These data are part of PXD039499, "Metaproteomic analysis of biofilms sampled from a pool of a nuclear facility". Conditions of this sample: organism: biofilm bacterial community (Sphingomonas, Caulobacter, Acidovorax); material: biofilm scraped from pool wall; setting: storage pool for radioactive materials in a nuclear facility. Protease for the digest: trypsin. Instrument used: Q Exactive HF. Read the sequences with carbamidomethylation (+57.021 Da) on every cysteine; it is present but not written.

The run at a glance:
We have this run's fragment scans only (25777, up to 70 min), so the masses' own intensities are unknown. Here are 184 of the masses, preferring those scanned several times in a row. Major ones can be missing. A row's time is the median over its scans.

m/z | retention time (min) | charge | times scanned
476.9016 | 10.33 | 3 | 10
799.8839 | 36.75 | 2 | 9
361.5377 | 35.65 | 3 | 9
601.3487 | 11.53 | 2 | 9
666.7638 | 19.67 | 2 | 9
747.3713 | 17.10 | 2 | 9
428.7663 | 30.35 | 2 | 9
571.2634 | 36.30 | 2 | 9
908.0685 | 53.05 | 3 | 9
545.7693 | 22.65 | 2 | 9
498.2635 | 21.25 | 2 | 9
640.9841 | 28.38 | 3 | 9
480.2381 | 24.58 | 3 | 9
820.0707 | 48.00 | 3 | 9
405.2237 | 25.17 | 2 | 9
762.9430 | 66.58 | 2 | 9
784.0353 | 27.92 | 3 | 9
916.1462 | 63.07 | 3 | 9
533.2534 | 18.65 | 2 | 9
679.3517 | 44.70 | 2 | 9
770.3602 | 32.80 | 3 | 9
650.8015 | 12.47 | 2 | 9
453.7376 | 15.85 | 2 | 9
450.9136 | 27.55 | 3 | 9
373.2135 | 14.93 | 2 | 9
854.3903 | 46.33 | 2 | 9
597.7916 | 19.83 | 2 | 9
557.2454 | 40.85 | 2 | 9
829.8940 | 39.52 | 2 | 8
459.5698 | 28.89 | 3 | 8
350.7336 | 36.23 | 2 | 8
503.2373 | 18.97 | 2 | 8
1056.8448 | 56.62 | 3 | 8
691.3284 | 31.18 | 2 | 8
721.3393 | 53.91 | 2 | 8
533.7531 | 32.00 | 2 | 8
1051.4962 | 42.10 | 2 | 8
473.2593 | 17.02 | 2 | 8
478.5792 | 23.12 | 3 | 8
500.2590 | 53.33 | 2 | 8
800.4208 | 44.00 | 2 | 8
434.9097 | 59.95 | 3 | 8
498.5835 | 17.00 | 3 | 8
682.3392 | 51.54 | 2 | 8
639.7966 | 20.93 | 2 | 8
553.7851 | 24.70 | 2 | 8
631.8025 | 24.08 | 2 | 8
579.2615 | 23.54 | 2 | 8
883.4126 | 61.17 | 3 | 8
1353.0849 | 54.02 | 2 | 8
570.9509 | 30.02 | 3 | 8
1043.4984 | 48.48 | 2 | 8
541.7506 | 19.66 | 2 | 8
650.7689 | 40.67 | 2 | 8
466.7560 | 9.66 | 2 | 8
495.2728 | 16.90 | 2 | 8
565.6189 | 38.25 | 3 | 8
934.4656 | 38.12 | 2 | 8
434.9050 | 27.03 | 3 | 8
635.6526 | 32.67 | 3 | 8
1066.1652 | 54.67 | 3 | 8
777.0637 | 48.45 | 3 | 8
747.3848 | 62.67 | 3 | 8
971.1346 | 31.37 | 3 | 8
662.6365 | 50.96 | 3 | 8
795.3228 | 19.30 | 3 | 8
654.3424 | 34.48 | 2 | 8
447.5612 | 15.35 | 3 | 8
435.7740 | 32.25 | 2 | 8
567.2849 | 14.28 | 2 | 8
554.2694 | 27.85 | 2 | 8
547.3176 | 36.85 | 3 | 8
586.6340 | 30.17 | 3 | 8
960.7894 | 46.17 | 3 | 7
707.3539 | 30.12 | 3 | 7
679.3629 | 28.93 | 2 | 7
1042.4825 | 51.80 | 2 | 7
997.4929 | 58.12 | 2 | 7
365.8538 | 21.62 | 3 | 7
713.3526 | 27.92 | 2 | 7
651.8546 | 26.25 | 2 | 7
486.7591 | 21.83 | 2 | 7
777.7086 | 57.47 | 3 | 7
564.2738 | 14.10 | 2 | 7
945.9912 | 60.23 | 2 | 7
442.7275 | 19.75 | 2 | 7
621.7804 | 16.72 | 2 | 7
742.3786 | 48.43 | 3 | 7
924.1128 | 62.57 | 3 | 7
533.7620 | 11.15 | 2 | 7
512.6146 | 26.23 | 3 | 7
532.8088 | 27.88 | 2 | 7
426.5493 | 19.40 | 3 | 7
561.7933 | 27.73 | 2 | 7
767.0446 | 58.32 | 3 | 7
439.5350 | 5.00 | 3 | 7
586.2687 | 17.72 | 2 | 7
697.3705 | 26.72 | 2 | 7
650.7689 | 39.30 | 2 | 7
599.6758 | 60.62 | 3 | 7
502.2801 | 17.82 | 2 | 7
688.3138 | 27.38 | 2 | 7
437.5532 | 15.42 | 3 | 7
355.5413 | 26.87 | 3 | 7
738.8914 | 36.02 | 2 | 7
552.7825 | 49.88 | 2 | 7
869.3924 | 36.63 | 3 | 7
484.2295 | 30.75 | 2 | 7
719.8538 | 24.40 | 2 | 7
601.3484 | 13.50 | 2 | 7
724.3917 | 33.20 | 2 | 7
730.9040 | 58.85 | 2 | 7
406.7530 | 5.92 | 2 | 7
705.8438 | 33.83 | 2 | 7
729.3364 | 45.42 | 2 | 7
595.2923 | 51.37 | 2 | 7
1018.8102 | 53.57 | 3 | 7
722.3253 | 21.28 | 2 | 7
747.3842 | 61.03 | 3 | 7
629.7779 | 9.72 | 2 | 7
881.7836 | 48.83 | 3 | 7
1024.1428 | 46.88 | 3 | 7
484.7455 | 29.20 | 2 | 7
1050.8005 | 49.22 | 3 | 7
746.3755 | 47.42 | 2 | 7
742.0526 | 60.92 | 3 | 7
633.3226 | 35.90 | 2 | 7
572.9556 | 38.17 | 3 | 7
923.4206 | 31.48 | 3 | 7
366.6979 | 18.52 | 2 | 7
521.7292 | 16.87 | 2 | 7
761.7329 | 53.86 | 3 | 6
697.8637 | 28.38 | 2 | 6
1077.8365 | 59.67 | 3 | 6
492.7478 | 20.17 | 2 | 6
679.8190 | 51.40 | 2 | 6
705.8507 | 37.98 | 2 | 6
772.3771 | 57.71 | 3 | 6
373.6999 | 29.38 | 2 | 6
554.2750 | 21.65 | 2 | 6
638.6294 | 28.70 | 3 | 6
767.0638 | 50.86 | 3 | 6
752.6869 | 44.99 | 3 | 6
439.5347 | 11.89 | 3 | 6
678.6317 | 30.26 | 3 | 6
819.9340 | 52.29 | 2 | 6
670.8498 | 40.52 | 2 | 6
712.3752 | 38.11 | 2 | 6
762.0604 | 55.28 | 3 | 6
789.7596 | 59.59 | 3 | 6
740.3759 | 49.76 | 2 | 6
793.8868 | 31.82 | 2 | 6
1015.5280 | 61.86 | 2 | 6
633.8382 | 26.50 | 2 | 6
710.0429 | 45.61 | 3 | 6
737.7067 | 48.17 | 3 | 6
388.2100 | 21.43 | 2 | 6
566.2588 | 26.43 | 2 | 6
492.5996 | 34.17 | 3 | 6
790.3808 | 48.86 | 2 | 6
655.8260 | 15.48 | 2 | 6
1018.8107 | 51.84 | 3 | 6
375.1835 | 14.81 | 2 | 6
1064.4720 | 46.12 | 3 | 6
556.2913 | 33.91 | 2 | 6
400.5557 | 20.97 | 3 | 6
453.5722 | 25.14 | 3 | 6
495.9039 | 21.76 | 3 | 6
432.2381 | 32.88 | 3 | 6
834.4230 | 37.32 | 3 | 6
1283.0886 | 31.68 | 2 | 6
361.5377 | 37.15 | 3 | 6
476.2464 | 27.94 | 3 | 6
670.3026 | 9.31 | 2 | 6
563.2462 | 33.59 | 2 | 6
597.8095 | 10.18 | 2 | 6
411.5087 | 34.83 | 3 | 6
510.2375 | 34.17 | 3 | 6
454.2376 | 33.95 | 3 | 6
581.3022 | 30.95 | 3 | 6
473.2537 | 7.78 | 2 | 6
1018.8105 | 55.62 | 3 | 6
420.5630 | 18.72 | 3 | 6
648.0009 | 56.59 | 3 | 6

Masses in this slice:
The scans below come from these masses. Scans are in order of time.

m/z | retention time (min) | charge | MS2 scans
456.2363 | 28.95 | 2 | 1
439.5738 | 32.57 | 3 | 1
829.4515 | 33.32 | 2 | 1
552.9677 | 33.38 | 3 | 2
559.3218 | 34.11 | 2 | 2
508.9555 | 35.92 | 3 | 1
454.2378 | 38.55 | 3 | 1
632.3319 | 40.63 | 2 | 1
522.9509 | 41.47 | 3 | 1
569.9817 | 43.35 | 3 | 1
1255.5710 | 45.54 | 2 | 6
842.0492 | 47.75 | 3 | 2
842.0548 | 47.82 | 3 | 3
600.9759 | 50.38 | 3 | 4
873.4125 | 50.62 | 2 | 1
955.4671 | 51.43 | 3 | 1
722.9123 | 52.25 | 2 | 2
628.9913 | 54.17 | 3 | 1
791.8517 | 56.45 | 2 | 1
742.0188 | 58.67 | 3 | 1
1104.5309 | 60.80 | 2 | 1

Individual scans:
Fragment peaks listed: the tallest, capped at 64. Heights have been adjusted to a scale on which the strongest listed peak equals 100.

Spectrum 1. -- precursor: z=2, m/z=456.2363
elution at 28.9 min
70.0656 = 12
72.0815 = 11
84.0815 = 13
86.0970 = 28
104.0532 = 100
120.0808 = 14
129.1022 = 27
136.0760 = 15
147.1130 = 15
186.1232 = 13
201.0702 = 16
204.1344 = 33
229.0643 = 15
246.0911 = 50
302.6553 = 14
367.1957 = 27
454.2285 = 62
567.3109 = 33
Match: MNVISYGK
Reliability: near certain, 99%
Runners-up: none
Identified fragments:
147.1130 y1 +K
204.1344 y2 +G
367.1957 y3 +Y
454.2285 y4 +S
567.3109 y5 +I
246.0911 b2 +MN
129.1022 y1-H2O
186.1232 y2-H2O
229.0643 b2-NH3
72.0815 imm. V
84.0815 imm. K-NH3
86.0970 imm. L/I
104.0532 imm. M
136.0760 imm. Y

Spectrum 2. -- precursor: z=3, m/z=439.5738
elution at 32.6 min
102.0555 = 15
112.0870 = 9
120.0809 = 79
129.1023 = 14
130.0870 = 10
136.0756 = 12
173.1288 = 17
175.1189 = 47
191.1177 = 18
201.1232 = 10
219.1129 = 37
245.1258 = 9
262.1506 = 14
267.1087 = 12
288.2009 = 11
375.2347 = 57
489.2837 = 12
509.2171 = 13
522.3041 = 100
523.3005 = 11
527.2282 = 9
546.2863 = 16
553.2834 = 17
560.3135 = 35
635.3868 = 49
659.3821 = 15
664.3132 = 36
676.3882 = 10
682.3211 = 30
Match: ENRGPQIFLSR
Reliability: near certain, 99%
Runners-up: none
Identified fragments:
175.1189 y1 +R
262.1506 y2 +S
375.2347 y3 +L
522.3041 y4 +F
635.3868 y5 +I
682.3211 b6
245.1258 y2-NH3
664.3132 b6-H2O
102.0555 a1
173.1288 int LS-CO
201.1232 int LS
112.0870 imm. R-NH3
120.0809 imm. F

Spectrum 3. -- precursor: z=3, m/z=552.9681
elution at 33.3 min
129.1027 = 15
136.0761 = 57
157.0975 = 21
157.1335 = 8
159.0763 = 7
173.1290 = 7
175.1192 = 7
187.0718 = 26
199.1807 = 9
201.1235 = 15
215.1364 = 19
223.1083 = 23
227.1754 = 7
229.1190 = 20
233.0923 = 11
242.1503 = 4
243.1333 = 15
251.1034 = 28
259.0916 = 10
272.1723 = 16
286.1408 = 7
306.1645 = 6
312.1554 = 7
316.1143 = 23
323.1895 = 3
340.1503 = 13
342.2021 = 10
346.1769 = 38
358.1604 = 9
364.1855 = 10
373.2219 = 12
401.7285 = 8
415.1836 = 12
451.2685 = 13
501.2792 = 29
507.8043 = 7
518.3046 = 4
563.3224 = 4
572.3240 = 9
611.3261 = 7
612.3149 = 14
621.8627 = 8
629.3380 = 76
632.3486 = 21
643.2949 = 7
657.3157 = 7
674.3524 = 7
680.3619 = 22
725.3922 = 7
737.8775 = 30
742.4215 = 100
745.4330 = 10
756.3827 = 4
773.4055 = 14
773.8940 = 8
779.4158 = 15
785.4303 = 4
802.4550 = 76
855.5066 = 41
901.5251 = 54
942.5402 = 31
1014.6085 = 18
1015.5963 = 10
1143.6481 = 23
Match: VGEEVEIVGINNTRK
Reliability: near certain, 99%
Runners-up: none
Identified fragments:
518.3046 y4
632.3486 y5 +N
745.4330 y6 +I
373.2219 y6^2
802.4550 y7 +G
401.7285 y7^2
901.5251 y8 +V
451.2685 y8^2
1014.6085 y9 +I
507.8043 y9^2
1143.6481 y10 +E
572.3240 y10^2
621.8627 y11^2 +V
779.4158 y14^2 +GEE
157.0975 b2 +VG
286.1408 b3 +E
415.1836 b4 +E
643.2949 b6 +VE
756.3827 b7 +I
501.2792 y4-NH3
785.4303 y7-NH3
563.3224 y10-H2O^2
129.1027 a2
316.1143 int GEE
340.1503 int EEV-H2O
342.2021 int VEI
358.1604 int EEV
Likely interfering peptide: YSILQQTPR/2 at m/z 553.31, with y1 175.1192, b2 251.1034, y2 272.1723, b3 364.1855, y5 629.3380, y6 742.4215, y7 855.5066, y8 942.5402

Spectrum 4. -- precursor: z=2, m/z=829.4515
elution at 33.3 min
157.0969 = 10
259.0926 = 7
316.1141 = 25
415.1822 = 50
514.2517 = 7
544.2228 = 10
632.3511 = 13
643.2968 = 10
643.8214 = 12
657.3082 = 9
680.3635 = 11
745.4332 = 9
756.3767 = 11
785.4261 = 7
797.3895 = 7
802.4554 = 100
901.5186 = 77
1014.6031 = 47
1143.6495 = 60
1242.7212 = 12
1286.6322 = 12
Match: VGEEVEIVGINNTRK via the M+1 peak
Reliability: near certain, 99%
Runners-up: none
Identified fragments:
632.3511 y5
745.4332 y6 +I
802.4554 y7 +G
901.5186 y8 +V
1014.6031 y9 +I
1143.6495 y10 +E
1242.7212 y11 +V
157.0969 b2 +VG
415.1822 b4 +EE
514.2517 b5 +V
643.2968 b6 +E
756.3767 b7 +I
785.4261 y7-NH3
259.0926 int EE
316.1141 int GEE

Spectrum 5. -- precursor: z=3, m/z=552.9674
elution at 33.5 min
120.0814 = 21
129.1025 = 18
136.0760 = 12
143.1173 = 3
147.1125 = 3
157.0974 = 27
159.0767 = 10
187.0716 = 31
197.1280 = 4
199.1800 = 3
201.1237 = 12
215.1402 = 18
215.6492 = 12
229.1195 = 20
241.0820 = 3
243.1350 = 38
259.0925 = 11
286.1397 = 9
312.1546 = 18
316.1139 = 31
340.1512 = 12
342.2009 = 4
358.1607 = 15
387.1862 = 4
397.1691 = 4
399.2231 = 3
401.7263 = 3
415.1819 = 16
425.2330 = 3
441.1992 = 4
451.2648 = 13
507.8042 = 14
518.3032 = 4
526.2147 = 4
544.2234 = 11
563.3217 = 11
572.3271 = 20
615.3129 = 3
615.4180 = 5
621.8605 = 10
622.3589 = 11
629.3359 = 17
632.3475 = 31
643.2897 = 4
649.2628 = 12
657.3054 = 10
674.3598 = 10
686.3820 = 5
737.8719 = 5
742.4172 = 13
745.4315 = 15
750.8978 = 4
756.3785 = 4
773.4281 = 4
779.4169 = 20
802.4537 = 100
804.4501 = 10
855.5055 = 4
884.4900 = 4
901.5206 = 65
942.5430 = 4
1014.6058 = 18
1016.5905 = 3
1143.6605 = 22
Same precursor as scan 3 and at about the same time. Shared peaks include that scan's y8, y8^2, y9, y9^2, y10, y10^2, y11^2 and y14^2.
Match: VGEEVEIVGINNTRK
Reliability: near certain, 99%
Runners-up: none
Identified fragments:
147.1125 y1 +K
518.3032 y4 +NTR
632.3475 y5 +N
745.4315 y6 +I
802.4537 y7 +G
401.7263 y7^2
901.5206 y8 +V
451.2648 y8^2
1014.6058 y9 +I
507.8042 y9^2
1143.6605 y10 +E
572.3271 y10^2
621.8605 y11^2 +V
686.3820 y12^2 +E
750.8978 y13^2 +E
779.4169 y14^2 +G
157.0974 b2 +VG
286.1397 b3 +E
415.1819 b4 +E
643.2897 b6 +VE
756.3785 b7 +I
615.3129 y5-NH3
884.4900 y8-NH3
563.3217 y10-H2O^2
397.1691 b4-H2O
129.1025 a2
387.1862 a4
159.0767 int GE-CO
187.0716 int GE
201.1237 int EV-CO
215.1402 int EI-CO
229.1195 int EV
241.0820 int EE-H2O
243.1350 int EI
259.0925 int EE
316.1139 int GEE
340.1512 int EEV-H2O
342.2009 int VEI
358.1607 int EEV
399.2231 int EIVG
622.3589 y11^2+i

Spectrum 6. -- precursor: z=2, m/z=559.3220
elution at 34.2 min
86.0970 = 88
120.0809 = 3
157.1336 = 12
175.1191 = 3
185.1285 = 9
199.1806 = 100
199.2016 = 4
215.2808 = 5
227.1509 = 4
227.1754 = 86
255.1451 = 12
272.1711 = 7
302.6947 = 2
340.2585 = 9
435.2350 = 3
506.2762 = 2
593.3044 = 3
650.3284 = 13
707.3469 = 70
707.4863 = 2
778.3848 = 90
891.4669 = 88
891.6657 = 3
Match: IIIAGGSAYPR
Reliability: near certain, 99%
Runners-up: none
Identified fragments:
175.1191 y1 +R
272.1711 y2 +P
435.2350 y3 +Y
506.2762 y4 +A
593.3044 y5 +S
650.3284 y6 +G
707.3469 y7 +G
778.3848 y8 +A
891.4669 y9 +I
227.1754 b2 +II
340.2585 b3 +I
255.1451 y2-NH3
199.1806 a2
157.1336 int IA-CO
185.1285 int IA
86.0970 imm. L/I

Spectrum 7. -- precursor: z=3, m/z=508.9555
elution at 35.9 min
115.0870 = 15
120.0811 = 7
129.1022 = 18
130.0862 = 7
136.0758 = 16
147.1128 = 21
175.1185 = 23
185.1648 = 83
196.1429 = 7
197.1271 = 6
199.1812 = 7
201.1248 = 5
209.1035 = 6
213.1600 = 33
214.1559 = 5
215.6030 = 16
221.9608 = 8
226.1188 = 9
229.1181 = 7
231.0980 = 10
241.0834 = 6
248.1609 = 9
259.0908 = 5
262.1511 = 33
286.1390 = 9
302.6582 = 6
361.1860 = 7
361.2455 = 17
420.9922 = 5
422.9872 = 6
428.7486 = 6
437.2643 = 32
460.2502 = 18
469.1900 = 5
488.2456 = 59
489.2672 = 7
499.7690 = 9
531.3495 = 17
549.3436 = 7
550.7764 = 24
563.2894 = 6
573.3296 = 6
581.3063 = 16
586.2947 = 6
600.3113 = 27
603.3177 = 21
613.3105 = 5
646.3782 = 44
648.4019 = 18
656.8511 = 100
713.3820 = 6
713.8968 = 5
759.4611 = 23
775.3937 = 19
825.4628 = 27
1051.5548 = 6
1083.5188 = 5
Match: VILVGNLGRDPESR
Reliability: near certain, 99%
Runners-up: none
Identified fragments:
175.1185 y1 +R
262.1511 y2 +S
488.2456 y4 +PE
550.7764 y10^2
600.3113 y11^2 +V
656.8511 y12^2 +L
213.1600 b2 +VI
1083.5188 y10-NH3
185.1648 a2

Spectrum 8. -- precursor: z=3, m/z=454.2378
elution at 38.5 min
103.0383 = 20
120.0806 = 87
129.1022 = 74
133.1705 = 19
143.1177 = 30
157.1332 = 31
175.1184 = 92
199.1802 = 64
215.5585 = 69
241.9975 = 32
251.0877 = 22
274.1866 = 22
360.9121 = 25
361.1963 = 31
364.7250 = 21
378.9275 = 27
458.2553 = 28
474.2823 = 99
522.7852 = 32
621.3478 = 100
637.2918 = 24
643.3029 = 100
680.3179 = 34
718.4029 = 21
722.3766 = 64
Match: AAEKGDAPFLWR
Reliability: very likely, 90%
Runners-up: none
Identified fragments:
175.1184 y1 +R
361.1963 y2 +W
474.2823 y3 +L
621.3478 y4 +F
718.4029 y5 +P
643.3029 b7
120.0806 imm. F

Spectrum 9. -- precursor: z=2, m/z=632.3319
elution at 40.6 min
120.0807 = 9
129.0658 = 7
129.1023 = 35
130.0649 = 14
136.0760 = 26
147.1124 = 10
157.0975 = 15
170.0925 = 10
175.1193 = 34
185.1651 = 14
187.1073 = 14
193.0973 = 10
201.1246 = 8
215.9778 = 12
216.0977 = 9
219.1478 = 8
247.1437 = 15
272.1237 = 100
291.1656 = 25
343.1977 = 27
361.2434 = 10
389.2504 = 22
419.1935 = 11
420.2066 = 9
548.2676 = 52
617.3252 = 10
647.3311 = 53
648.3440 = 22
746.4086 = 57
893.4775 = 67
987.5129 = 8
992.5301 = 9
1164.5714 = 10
Match: VGDVFVVGAESGK
Reliability: near certain, 99%
Runners-up: none
Identified fragments:
147.1124 y1 +K
291.1656 y3 +SG
420.2066 y4 +E
548.2676 y6 +GA
647.3311 y7 +V
746.4086 y8 +V
893.4775 y9 +F
992.5301 y10 +V
1164.5714 y12 +GD
157.0975 b2 +VG
272.1237 b3 +D
617.3252 b6 +VFV
187.1073 y2-NH3
129.1023 a2
129.0658 int GA
219.1478 int VF-CO
247.1437 int VF
419.1935 int GDVF
120.0807 imm. F

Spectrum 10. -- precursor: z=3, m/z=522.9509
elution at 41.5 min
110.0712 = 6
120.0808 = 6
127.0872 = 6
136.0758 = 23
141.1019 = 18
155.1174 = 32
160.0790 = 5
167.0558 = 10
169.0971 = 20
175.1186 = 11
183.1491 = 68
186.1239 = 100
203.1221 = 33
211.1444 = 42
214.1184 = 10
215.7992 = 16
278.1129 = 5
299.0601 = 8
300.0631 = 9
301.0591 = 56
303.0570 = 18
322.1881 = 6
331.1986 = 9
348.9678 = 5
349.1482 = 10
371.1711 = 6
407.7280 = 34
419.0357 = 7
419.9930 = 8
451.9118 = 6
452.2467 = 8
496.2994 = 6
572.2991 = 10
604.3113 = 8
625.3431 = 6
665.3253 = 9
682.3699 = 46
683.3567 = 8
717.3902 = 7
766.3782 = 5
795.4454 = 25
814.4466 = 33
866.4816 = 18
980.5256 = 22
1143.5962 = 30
Match: NVPLYNAIGEHALR
Reliability: near certain, 99%
Runners-up: none
Identified fragments:
175.1186 y1 +R
496.2994 y4 +HAL
625.3431 y5 +E
682.3699 y6 +G
795.4454 y7 +I
866.4816 y8 +A
980.5256 y9 +N
1143.5962 y10 +Y
572.2991 y10^2
451.9118 y12^3 +PL
214.1184 b2 +NV
683.3567 b6-H2O
186.1239 a2
322.1881 int HAL
349.1482 int YNA
110.0712 imm. H
136.0758 imm. Y
452.2467 y12^3+i

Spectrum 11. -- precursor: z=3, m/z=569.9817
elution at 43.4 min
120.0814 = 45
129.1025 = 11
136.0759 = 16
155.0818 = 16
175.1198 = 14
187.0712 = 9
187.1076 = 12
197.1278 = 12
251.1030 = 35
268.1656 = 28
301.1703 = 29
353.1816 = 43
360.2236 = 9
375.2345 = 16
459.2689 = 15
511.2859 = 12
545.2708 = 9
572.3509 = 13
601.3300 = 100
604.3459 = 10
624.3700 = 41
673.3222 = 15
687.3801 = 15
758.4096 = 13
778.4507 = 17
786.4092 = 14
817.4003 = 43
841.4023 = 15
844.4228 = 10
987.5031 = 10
Match: KDPIGLPGLSEPETVR
Reliability: near certain, 99%
Runners-up: none
Identified fragments:
175.1198 y1 +R
375.2345 y3 +TV
601.3300 y5 +PE
301.1703 y5^2
817.4003 y7 +SE
987.5031 y9 +GL
511.2859 b5
624.3700 b6 +L
778.4507 b8 +PG
758.4096 b15-H2O^2
155.0818 int PG
268.1656 int PIG

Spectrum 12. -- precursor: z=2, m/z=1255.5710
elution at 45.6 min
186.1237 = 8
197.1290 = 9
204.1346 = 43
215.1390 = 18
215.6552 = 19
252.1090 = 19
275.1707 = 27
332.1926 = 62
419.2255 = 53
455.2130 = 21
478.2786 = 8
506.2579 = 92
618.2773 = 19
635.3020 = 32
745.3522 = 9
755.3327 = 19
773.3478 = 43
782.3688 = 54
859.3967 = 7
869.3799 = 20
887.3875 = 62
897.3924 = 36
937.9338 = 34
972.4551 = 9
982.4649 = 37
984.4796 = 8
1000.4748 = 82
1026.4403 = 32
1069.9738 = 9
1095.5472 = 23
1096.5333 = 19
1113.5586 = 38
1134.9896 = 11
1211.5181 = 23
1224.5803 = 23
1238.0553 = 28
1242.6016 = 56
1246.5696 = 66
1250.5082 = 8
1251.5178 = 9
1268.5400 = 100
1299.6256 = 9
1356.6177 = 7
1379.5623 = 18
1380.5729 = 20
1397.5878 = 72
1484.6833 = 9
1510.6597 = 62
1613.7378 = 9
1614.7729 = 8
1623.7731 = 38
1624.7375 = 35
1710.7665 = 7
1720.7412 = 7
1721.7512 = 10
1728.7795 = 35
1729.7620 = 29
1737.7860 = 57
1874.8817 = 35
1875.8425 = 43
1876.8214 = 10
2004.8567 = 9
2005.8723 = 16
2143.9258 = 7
Match: EIETYHNLLEGGQEDFESSGAGK
Reliability: near certain, 99%
Runners-up: none
Identified fragments:
204.1346 y2 +GK
275.1707 y3 +A
332.1926 y4 +G
419.2255 y5 +S
506.2579 y6 +S
635.3020 y7 +E
782.3688 y8 +F
897.3924 y9 +D
1026.4403 y10 +E
1211.5181 y12 +GQ
1268.5400 y13 +G
1397.5878 y14 +E
1510.6597 y15 +L
1623.7731 y16 +L
1737.7860 y17 +N
1874.8817 y18 +H
937.9338 y18^2
1069.9738 y20^2 +TY
773.3478 b6
887.3875 b7 +N
1000.4748 b8 +L
1113.5586 b9 +L
1242.6016 b10 +E
1299.6256 b11 +G
1484.6833 b13 +GQ
1613.7378 b14 +E
1728.7795 b15 +D
1875.8425 b16 +F
2004.8567 b17 +E
186.1237 y2-H2O
1250.5082 y13-H2O
1251.5178 y13-NH3
1379.5623 y14-H2O
1380.5729 y14-NH3
1720.7412 y17-NH3
455.2130 b4-H2O
618.2773 b5-H2O
755.3327 b6-H2O
869.3799 b7-H2O
982.4649 b8-H2O
1095.5472 b9-H2O
1096.5333 b9-NH3
1224.5803 b10-H2O
1710.7665 b15-H2O
215.1390 a2
745.3522 a6
859.3967 a7
1246.5696 precursor-H2O^2
252.1090 int HN
478.2786 int HNLL
1721.7512 y17-NH3+i
2005.8723 b17+i

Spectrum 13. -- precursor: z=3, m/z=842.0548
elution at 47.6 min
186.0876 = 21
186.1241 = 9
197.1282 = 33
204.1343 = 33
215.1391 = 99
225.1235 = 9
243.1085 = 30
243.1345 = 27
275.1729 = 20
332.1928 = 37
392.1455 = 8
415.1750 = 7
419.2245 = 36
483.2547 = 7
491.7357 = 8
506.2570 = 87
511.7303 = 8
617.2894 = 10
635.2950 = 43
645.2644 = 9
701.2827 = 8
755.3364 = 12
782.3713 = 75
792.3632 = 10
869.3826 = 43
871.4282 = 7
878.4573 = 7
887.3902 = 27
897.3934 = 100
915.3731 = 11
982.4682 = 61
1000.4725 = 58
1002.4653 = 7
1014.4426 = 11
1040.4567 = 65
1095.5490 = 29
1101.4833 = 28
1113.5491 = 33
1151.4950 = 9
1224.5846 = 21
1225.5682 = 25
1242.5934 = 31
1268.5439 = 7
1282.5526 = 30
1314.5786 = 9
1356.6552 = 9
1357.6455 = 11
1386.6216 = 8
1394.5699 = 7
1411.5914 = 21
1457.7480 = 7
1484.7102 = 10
Compared with scan 12, the neutral mass is about 14.02 Da heavier. The peaks in common include that scan's y2, y3, y4, y5, y6, y7, y8 and y9. Moved by the same mass: scan 12's y10 to 1040.4567, y13 to 1282.5526, y14 to 1411.5914.
Match: EIETYHNLLEGGQE[Methyl]DFESSGAGK
Reliability: very likely, 90%
Runners-up: none
Identified fragments:
204.1343 y2 +GK
275.1729 y3 +A
332.1928 y4 +G
419.2245 y5 +S
506.2570 y6 +S
635.2950 y7 +E
782.3713 y8 +F
897.3934 y9 +D
1040.4567 y10 +E[Methyl]
1282.5526 y13 +GGQ
1411.5914 y14 +E
243.1345 b2 +EI
887.3902 b7
1000.4725 b8 +L
1113.5491 b9 +L
1242.5934 b10 +E
1356.6552 b12 +GG
1484.7102 b13 +Q
186.1241 y2-H2O
617.2894 y7-H2O
511.7303 y10-H2O^2
1151.4950 y11-NH3
1394.5699 y14-NH3
225.1235 b2-H2O
755.3364 b6-H2O
869.3826 b7-H2O
982.4682 b8-H2O
491.7357 b8-H2O^2
1095.5490 b9-H2O
1224.5846 b10-H2O
1225.5682 b10-NH3
215.1391 a2
186.0876 int GQ
243.1085 int GGQ
392.1455 int DFE
415.1750 int YHN

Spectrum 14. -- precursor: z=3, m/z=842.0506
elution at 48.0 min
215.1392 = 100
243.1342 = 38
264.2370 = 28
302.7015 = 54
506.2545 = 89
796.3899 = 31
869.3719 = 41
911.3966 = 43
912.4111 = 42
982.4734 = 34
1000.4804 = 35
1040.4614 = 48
Match: EIETYHNLLEGGQEDFE[Methyl]SSGAGK
Reliability: long shot, 35%
Runners-up: none
Identified fragments:
506.2545 y6
796.3899 y8 +FE[Methyl]
911.3966 y9 +D
1040.4614 y10 +E
243.1342 b2 +EI
1000.4804 b8
869.3719 b7-H2O
982.4734 b8-H2O
215.1392 a2

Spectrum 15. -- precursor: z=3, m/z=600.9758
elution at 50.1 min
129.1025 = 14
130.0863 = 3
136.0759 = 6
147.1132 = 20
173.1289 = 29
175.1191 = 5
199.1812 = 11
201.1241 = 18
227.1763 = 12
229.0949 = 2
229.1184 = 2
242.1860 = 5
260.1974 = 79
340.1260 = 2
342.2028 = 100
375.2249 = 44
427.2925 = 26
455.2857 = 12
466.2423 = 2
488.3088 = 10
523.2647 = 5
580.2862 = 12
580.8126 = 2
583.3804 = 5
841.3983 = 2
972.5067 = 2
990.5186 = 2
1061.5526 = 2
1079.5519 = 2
Match: no confident match

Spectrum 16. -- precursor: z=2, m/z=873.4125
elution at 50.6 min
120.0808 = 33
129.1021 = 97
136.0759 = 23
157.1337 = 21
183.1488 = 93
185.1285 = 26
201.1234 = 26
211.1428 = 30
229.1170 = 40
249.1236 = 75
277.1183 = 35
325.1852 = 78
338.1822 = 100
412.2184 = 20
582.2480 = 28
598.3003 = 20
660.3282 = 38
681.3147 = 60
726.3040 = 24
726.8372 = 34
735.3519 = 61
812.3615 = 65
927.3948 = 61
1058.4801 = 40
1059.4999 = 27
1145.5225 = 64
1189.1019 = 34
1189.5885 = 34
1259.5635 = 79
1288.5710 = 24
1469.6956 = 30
Match: FEPLNSWPDNGNLDK
Reliability: very likely, 90%
Runners-up: none
Identified fragments:
660.3282 y6
1058.4801 y9 +WPD
1145.5225 y10 +S
1259.5635 y11 +N
1469.6956 y13 +PL
735.3519 y13^2
277.1183 b2 +FE
129.1021 y1-H2O
726.8372 y13-NH3^2
249.1236 a2
325.1852 int PLN
412.2184 int PLNS
598.3003 int PLNSW
120.0808 imm. F

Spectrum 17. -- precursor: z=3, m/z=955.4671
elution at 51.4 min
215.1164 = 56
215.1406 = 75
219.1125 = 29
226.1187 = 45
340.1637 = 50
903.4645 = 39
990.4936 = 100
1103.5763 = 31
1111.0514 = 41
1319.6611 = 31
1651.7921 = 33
Match: FASPQNPVQMLTGSSTDISTQYHQVK
Reliability: toss-up, 60%
Runners-up: none
Identified fragments:
903.4645 y7
990.4936 y8 +S
1103.5763 y9 +I
1319.6611 y11 +TD
1651.7921 y15
219.1125 b2 +FA
215.1406 int LT
226.1187 int PQ

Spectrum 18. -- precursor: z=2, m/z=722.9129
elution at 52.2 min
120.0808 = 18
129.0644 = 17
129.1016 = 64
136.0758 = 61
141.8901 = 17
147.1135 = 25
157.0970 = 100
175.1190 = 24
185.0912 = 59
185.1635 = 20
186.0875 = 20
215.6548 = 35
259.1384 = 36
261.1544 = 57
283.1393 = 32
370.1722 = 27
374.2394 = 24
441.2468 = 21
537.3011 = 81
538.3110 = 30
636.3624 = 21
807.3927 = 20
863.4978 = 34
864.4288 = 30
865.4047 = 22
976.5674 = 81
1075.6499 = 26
Match: SPGQVLNIVYLNK
Reliability: near certain, 99%
Runners-up: none
Identified fragments:
147.1135 y1 +K
261.1544 y2 +N
374.2394 y3 +L
537.3011 y4 +Y
636.3624 y5 +V
863.4978 y7 +NI
976.5674 y8 +L
1075.6499 y9 +V
185.0912 b2 +SP
370.1722 b4 +GQ
129.1016 y1-H2O
157.0970 a2
186.0875 int GQ
283.1393 int PGQ
136.0758 imm. Y

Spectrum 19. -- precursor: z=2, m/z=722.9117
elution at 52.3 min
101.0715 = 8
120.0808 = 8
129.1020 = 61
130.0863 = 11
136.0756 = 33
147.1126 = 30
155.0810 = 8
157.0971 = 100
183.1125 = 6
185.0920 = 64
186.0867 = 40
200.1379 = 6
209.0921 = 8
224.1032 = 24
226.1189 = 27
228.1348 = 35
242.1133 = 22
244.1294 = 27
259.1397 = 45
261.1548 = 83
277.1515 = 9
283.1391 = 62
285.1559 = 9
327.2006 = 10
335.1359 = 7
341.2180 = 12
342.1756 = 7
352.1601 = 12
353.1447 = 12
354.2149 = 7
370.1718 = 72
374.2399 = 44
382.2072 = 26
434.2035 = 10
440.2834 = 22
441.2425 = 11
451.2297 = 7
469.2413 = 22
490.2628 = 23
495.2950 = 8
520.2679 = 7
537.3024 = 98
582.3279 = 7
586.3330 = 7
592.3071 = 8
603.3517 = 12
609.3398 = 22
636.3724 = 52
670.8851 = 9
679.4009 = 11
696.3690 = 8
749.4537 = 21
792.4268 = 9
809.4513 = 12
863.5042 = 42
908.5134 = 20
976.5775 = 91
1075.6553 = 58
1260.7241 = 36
The same precursor as scan 18 and at about the same time. The peaks in common include scan 18's y1, y2, y3, y4, y5, y7, y8 and y9.
Match: SPGQVLNIVYLNK
Reliability: near certain, 99%
Runners-up: none
Identified fragments:
147.1126 y1 +K
261.1548 y2 +N
374.2399 y3 +L
537.3024 y4 +Y
636.3724 y5 +V
749.4537 y6 +I
863.5042 y7 +N
976.5775 y8 +L
1075.6553 y9 +V
1260.7241 y11 +GQ
679.4009 y12^2 +P
185.0920 b2 +SP
242.1133 b3 +G
370.1718 b4 +Q
469.2413 b5 +V
582.3279 b6 +L
696.3690 b7 +N
809.4513 b8 +I
908.5134 b9 +V
129.1020 y1-H2O
130.0863 y1-NH3
244.1294 y2-NH3
670.8851 y12-NH3^2
224.1032 b3-H2O
352.1601 b4-H2O
353.1447 b4-NH3
451.2297 b5-H2O
792.4268 b8-NH3
157.0971 a2
342.1756 a4
441.2425 a5
155.0810 int PG
186.0867 int GQ
200.1379 int QV-CO
228.1348 int QV
283.1391 int PGQ
285.1559 int GQV
327.2006 int VLN
341.2180 int QVL
382.2072 int PGQV
440.2834 int VLNI
490.2628 int NIVY
495.2950 int PGQVL
101.0715 imm. Q
136.0756 imm. Y

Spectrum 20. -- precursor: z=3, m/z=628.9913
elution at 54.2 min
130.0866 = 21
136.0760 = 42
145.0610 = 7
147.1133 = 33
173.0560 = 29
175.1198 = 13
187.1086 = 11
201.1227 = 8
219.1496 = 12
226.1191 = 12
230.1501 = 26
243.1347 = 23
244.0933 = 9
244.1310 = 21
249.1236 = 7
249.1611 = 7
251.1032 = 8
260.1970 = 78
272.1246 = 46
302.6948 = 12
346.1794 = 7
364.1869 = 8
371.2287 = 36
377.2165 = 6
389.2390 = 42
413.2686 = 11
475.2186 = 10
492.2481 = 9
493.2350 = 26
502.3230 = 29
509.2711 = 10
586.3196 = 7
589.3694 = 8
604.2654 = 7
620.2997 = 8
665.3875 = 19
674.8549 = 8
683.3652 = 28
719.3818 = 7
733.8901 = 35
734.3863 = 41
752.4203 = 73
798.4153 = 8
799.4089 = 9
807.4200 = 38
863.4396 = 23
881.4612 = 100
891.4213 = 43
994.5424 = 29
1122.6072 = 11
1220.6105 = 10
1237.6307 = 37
Match: GDVFTKDQIESYIELK
Reliability: near certain, 99%
Runners-up: none
Identified fragments:
147.1133 y1 +K
260.1970 y2 +L
389.2390 y3 +E
502.3230 y4 +I
665.3875 y5 +Y
752.4203 y6 +S
881.4612 y7 +E
994.5424 y8 +I
1122.6072 y9 +Q
1237.6307 y10 +D
683.3652 y11^2 +K
733.8901 y12^2 +T
807.4200 y13^2 +F
173.0560 b2 +GD
272.1246 b3 +V
891.4213 b8
130.0866 y1-NH3
371.2287 y3-H2O
1220.6105 y10-NH3
674.8549 y11-NH3^2
798.4153 y13-H2O^2
145.0610 a2
244.1310 a3
230.1501 int TK
243.1347 int IE
244.0933 int DQ
249.1236 int FT
251.1032 int SY
364.1869 int SYI
377.2165 int FTK
492.2481 int FTKD
136.0760 imm. Y
734.3863 y12^2+i

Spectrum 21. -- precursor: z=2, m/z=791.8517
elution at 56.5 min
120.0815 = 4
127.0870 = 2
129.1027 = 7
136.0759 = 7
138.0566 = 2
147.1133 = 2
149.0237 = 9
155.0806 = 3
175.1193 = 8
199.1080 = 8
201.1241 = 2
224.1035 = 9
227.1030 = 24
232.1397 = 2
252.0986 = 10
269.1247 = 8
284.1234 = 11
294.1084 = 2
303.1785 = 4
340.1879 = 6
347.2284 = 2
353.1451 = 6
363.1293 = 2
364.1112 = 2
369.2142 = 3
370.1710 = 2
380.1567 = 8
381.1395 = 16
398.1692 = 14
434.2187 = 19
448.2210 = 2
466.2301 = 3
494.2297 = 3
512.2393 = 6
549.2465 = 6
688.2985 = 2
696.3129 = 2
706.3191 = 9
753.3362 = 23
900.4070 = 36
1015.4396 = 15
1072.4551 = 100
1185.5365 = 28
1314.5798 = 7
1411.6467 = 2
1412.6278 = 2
Match: NGPEIGDFGFDMAGR
Reliability: near certain, 99%
Runners-up: none
Identified fragments:
175.1193 y1 +R
232.1397 y2 +G
303.1785 y3 +A
434.2187 y4 +M
549.2465 y5 +D
696.3129 y6 +F
753.3362 y7 +G
900.4070 y8 +F
1015.4396 y9 +D
1072.4551 y10 +G
1185.5365 y11 +I
1314.5798 y12 +E
706.3191 y13^2 +P
269.1247 b3 +NGP
398.1692 b4 +E
252.0986 b3-NH3
380.1567 b4-H2O
381.1395 b4-NH3
494.2297 b5-NH3
370.1710 a4
127.0870 int GP-CO
155.0806 int GP
199.1080 int PE-CO
227.1030 int PE
284.1234 int GPE
340.1879 int PEI
512.2393 int PEIGD
120.0815 imm. F

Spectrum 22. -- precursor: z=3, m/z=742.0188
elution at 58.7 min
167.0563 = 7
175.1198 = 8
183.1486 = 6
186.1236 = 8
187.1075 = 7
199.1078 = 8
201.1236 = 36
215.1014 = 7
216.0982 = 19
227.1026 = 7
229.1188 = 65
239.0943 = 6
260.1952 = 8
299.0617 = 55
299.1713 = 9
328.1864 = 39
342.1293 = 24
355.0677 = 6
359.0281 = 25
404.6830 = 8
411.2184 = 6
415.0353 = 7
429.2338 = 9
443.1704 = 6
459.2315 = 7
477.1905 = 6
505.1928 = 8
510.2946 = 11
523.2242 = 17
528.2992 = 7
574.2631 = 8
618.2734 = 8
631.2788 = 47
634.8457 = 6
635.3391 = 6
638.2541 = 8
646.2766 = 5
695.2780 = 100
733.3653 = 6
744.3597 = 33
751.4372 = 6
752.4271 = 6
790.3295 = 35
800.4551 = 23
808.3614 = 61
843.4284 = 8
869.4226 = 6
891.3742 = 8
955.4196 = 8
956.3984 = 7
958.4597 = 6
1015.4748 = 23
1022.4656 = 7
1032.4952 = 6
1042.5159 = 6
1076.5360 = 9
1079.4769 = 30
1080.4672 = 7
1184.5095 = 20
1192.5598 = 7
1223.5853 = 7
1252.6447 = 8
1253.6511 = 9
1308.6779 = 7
Match: VEVVTPEDYLGDVIGDM[Oxidation]NSR
Reliability: near certain, 99%
Runners-up: none
Identified fragments:
175.1198 y1 +R
523.2242 y4 +M[Oxidation]NS
638.2541 y5 +D
695.2780 y6 +G
808.3614 y7 +I
404.6830 y7^2
1022.4656 y9 +DV
1079.4769 y10 +G
1192.5598 y11 +L
229.1188 b2 +VE
328.1864 b3 +V
528.2992 b5 +VT
869.4226 b8 +PED
1032.4952 b9 +Y
459.2315 y4-CH4SO
631.2788 y6-CH4SO
744.3597 y7-CH4SO
843.4284 y8-CH4SO
958.4597 y9-CH4SO
1015.4748 y10-CH4SO
510.2946 b5-H2O
201.1236 a2
187.1075 int DV-CO
199.1078 int TP
215.1014 int DV
227.1026 int PE
342.1293 int PED
429.2338 int EVVT
505.1928 int PEDY
618.2734 int PEDYL

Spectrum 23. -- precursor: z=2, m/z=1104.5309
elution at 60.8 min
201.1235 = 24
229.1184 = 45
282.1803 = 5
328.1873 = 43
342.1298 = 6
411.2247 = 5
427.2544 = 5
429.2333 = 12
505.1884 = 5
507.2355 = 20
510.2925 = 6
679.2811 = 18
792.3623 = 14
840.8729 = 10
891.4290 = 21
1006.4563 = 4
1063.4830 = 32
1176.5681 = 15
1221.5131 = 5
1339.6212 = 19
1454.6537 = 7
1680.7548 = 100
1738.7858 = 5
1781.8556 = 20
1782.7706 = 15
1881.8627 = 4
Relative to scan 22, this peptide measures about 15.99 Da lighter. The peaks in common include that scan's b2 and b3. Shifted by that mass: that scan's y4 to 507.2355, y6 to 679.2811, y7 to 792.3623, y9 to 1006.4563, y10 to 1063.4830.
Match: VEVVTPEDYLGDVIGDMNSR
Reliability: near certain, 99%
Runners-up: none
Identified fragments:
507.2355 y4
679.2811 y6 +GD
792.3623 y7 +I
891.4290 y8 +V
1006.4563 y9 +D
1063.4830 y10 +G
1176.5681 y11 +L
1339.6212 y12 +Y
1454.6537 y13 +D
1680.7548 y15 +PE
840.8729 y15^2
229.1184 b2 +VE
328.1873 b3 +V
427.2544 b4 +V
510.2925 b5-H2O
201.1235 a2
342.1298 int PED
429.2333 int EVVT
505.1884 int PEDY

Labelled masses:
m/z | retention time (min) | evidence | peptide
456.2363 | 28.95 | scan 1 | MNVISYGK
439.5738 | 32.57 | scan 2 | ENRGPQIFLSR
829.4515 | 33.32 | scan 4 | VGEEVEIVGINNTRK via the M+1 peak
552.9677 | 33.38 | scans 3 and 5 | VGEEVEIVGINNTRK
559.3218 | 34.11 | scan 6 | IIIAGGSAYPR
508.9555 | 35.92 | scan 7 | VILVGNLGRDPESR
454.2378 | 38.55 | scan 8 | AAEKGDAPFLWR
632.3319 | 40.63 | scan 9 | VGDVFVVGAESGK
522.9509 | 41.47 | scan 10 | NVPLYNAIGEHALR
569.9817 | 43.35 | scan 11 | KDPIGLPGLSEPETVR
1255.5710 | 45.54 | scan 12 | EIETYHNLLEGGQEDFESSGAGK
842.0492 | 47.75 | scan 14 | EIETYHNLLEGGQEDFE[Methyl]SSGAGK (only a guess)
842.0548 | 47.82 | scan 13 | EIETYHNLLEGGQE[Methyl]DFESSGAGK
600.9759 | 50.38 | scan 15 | unknown
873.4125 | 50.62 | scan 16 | FEPLNSWPDNGNLDK
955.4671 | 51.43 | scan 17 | FASPQNPVQMLTGSSTDISTQYHQVK (uncertain)
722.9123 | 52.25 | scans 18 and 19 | SPGQVLNIVYLNK
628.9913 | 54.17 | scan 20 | GDVFTKDQIESYIELK
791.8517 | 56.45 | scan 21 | NGPEIGDFGFDMAGR
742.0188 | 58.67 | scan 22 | VEVVTPEDYLGDVIGDM[Oxidation]NSR
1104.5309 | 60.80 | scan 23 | VEVVTPEDYLGDVIGDMNSR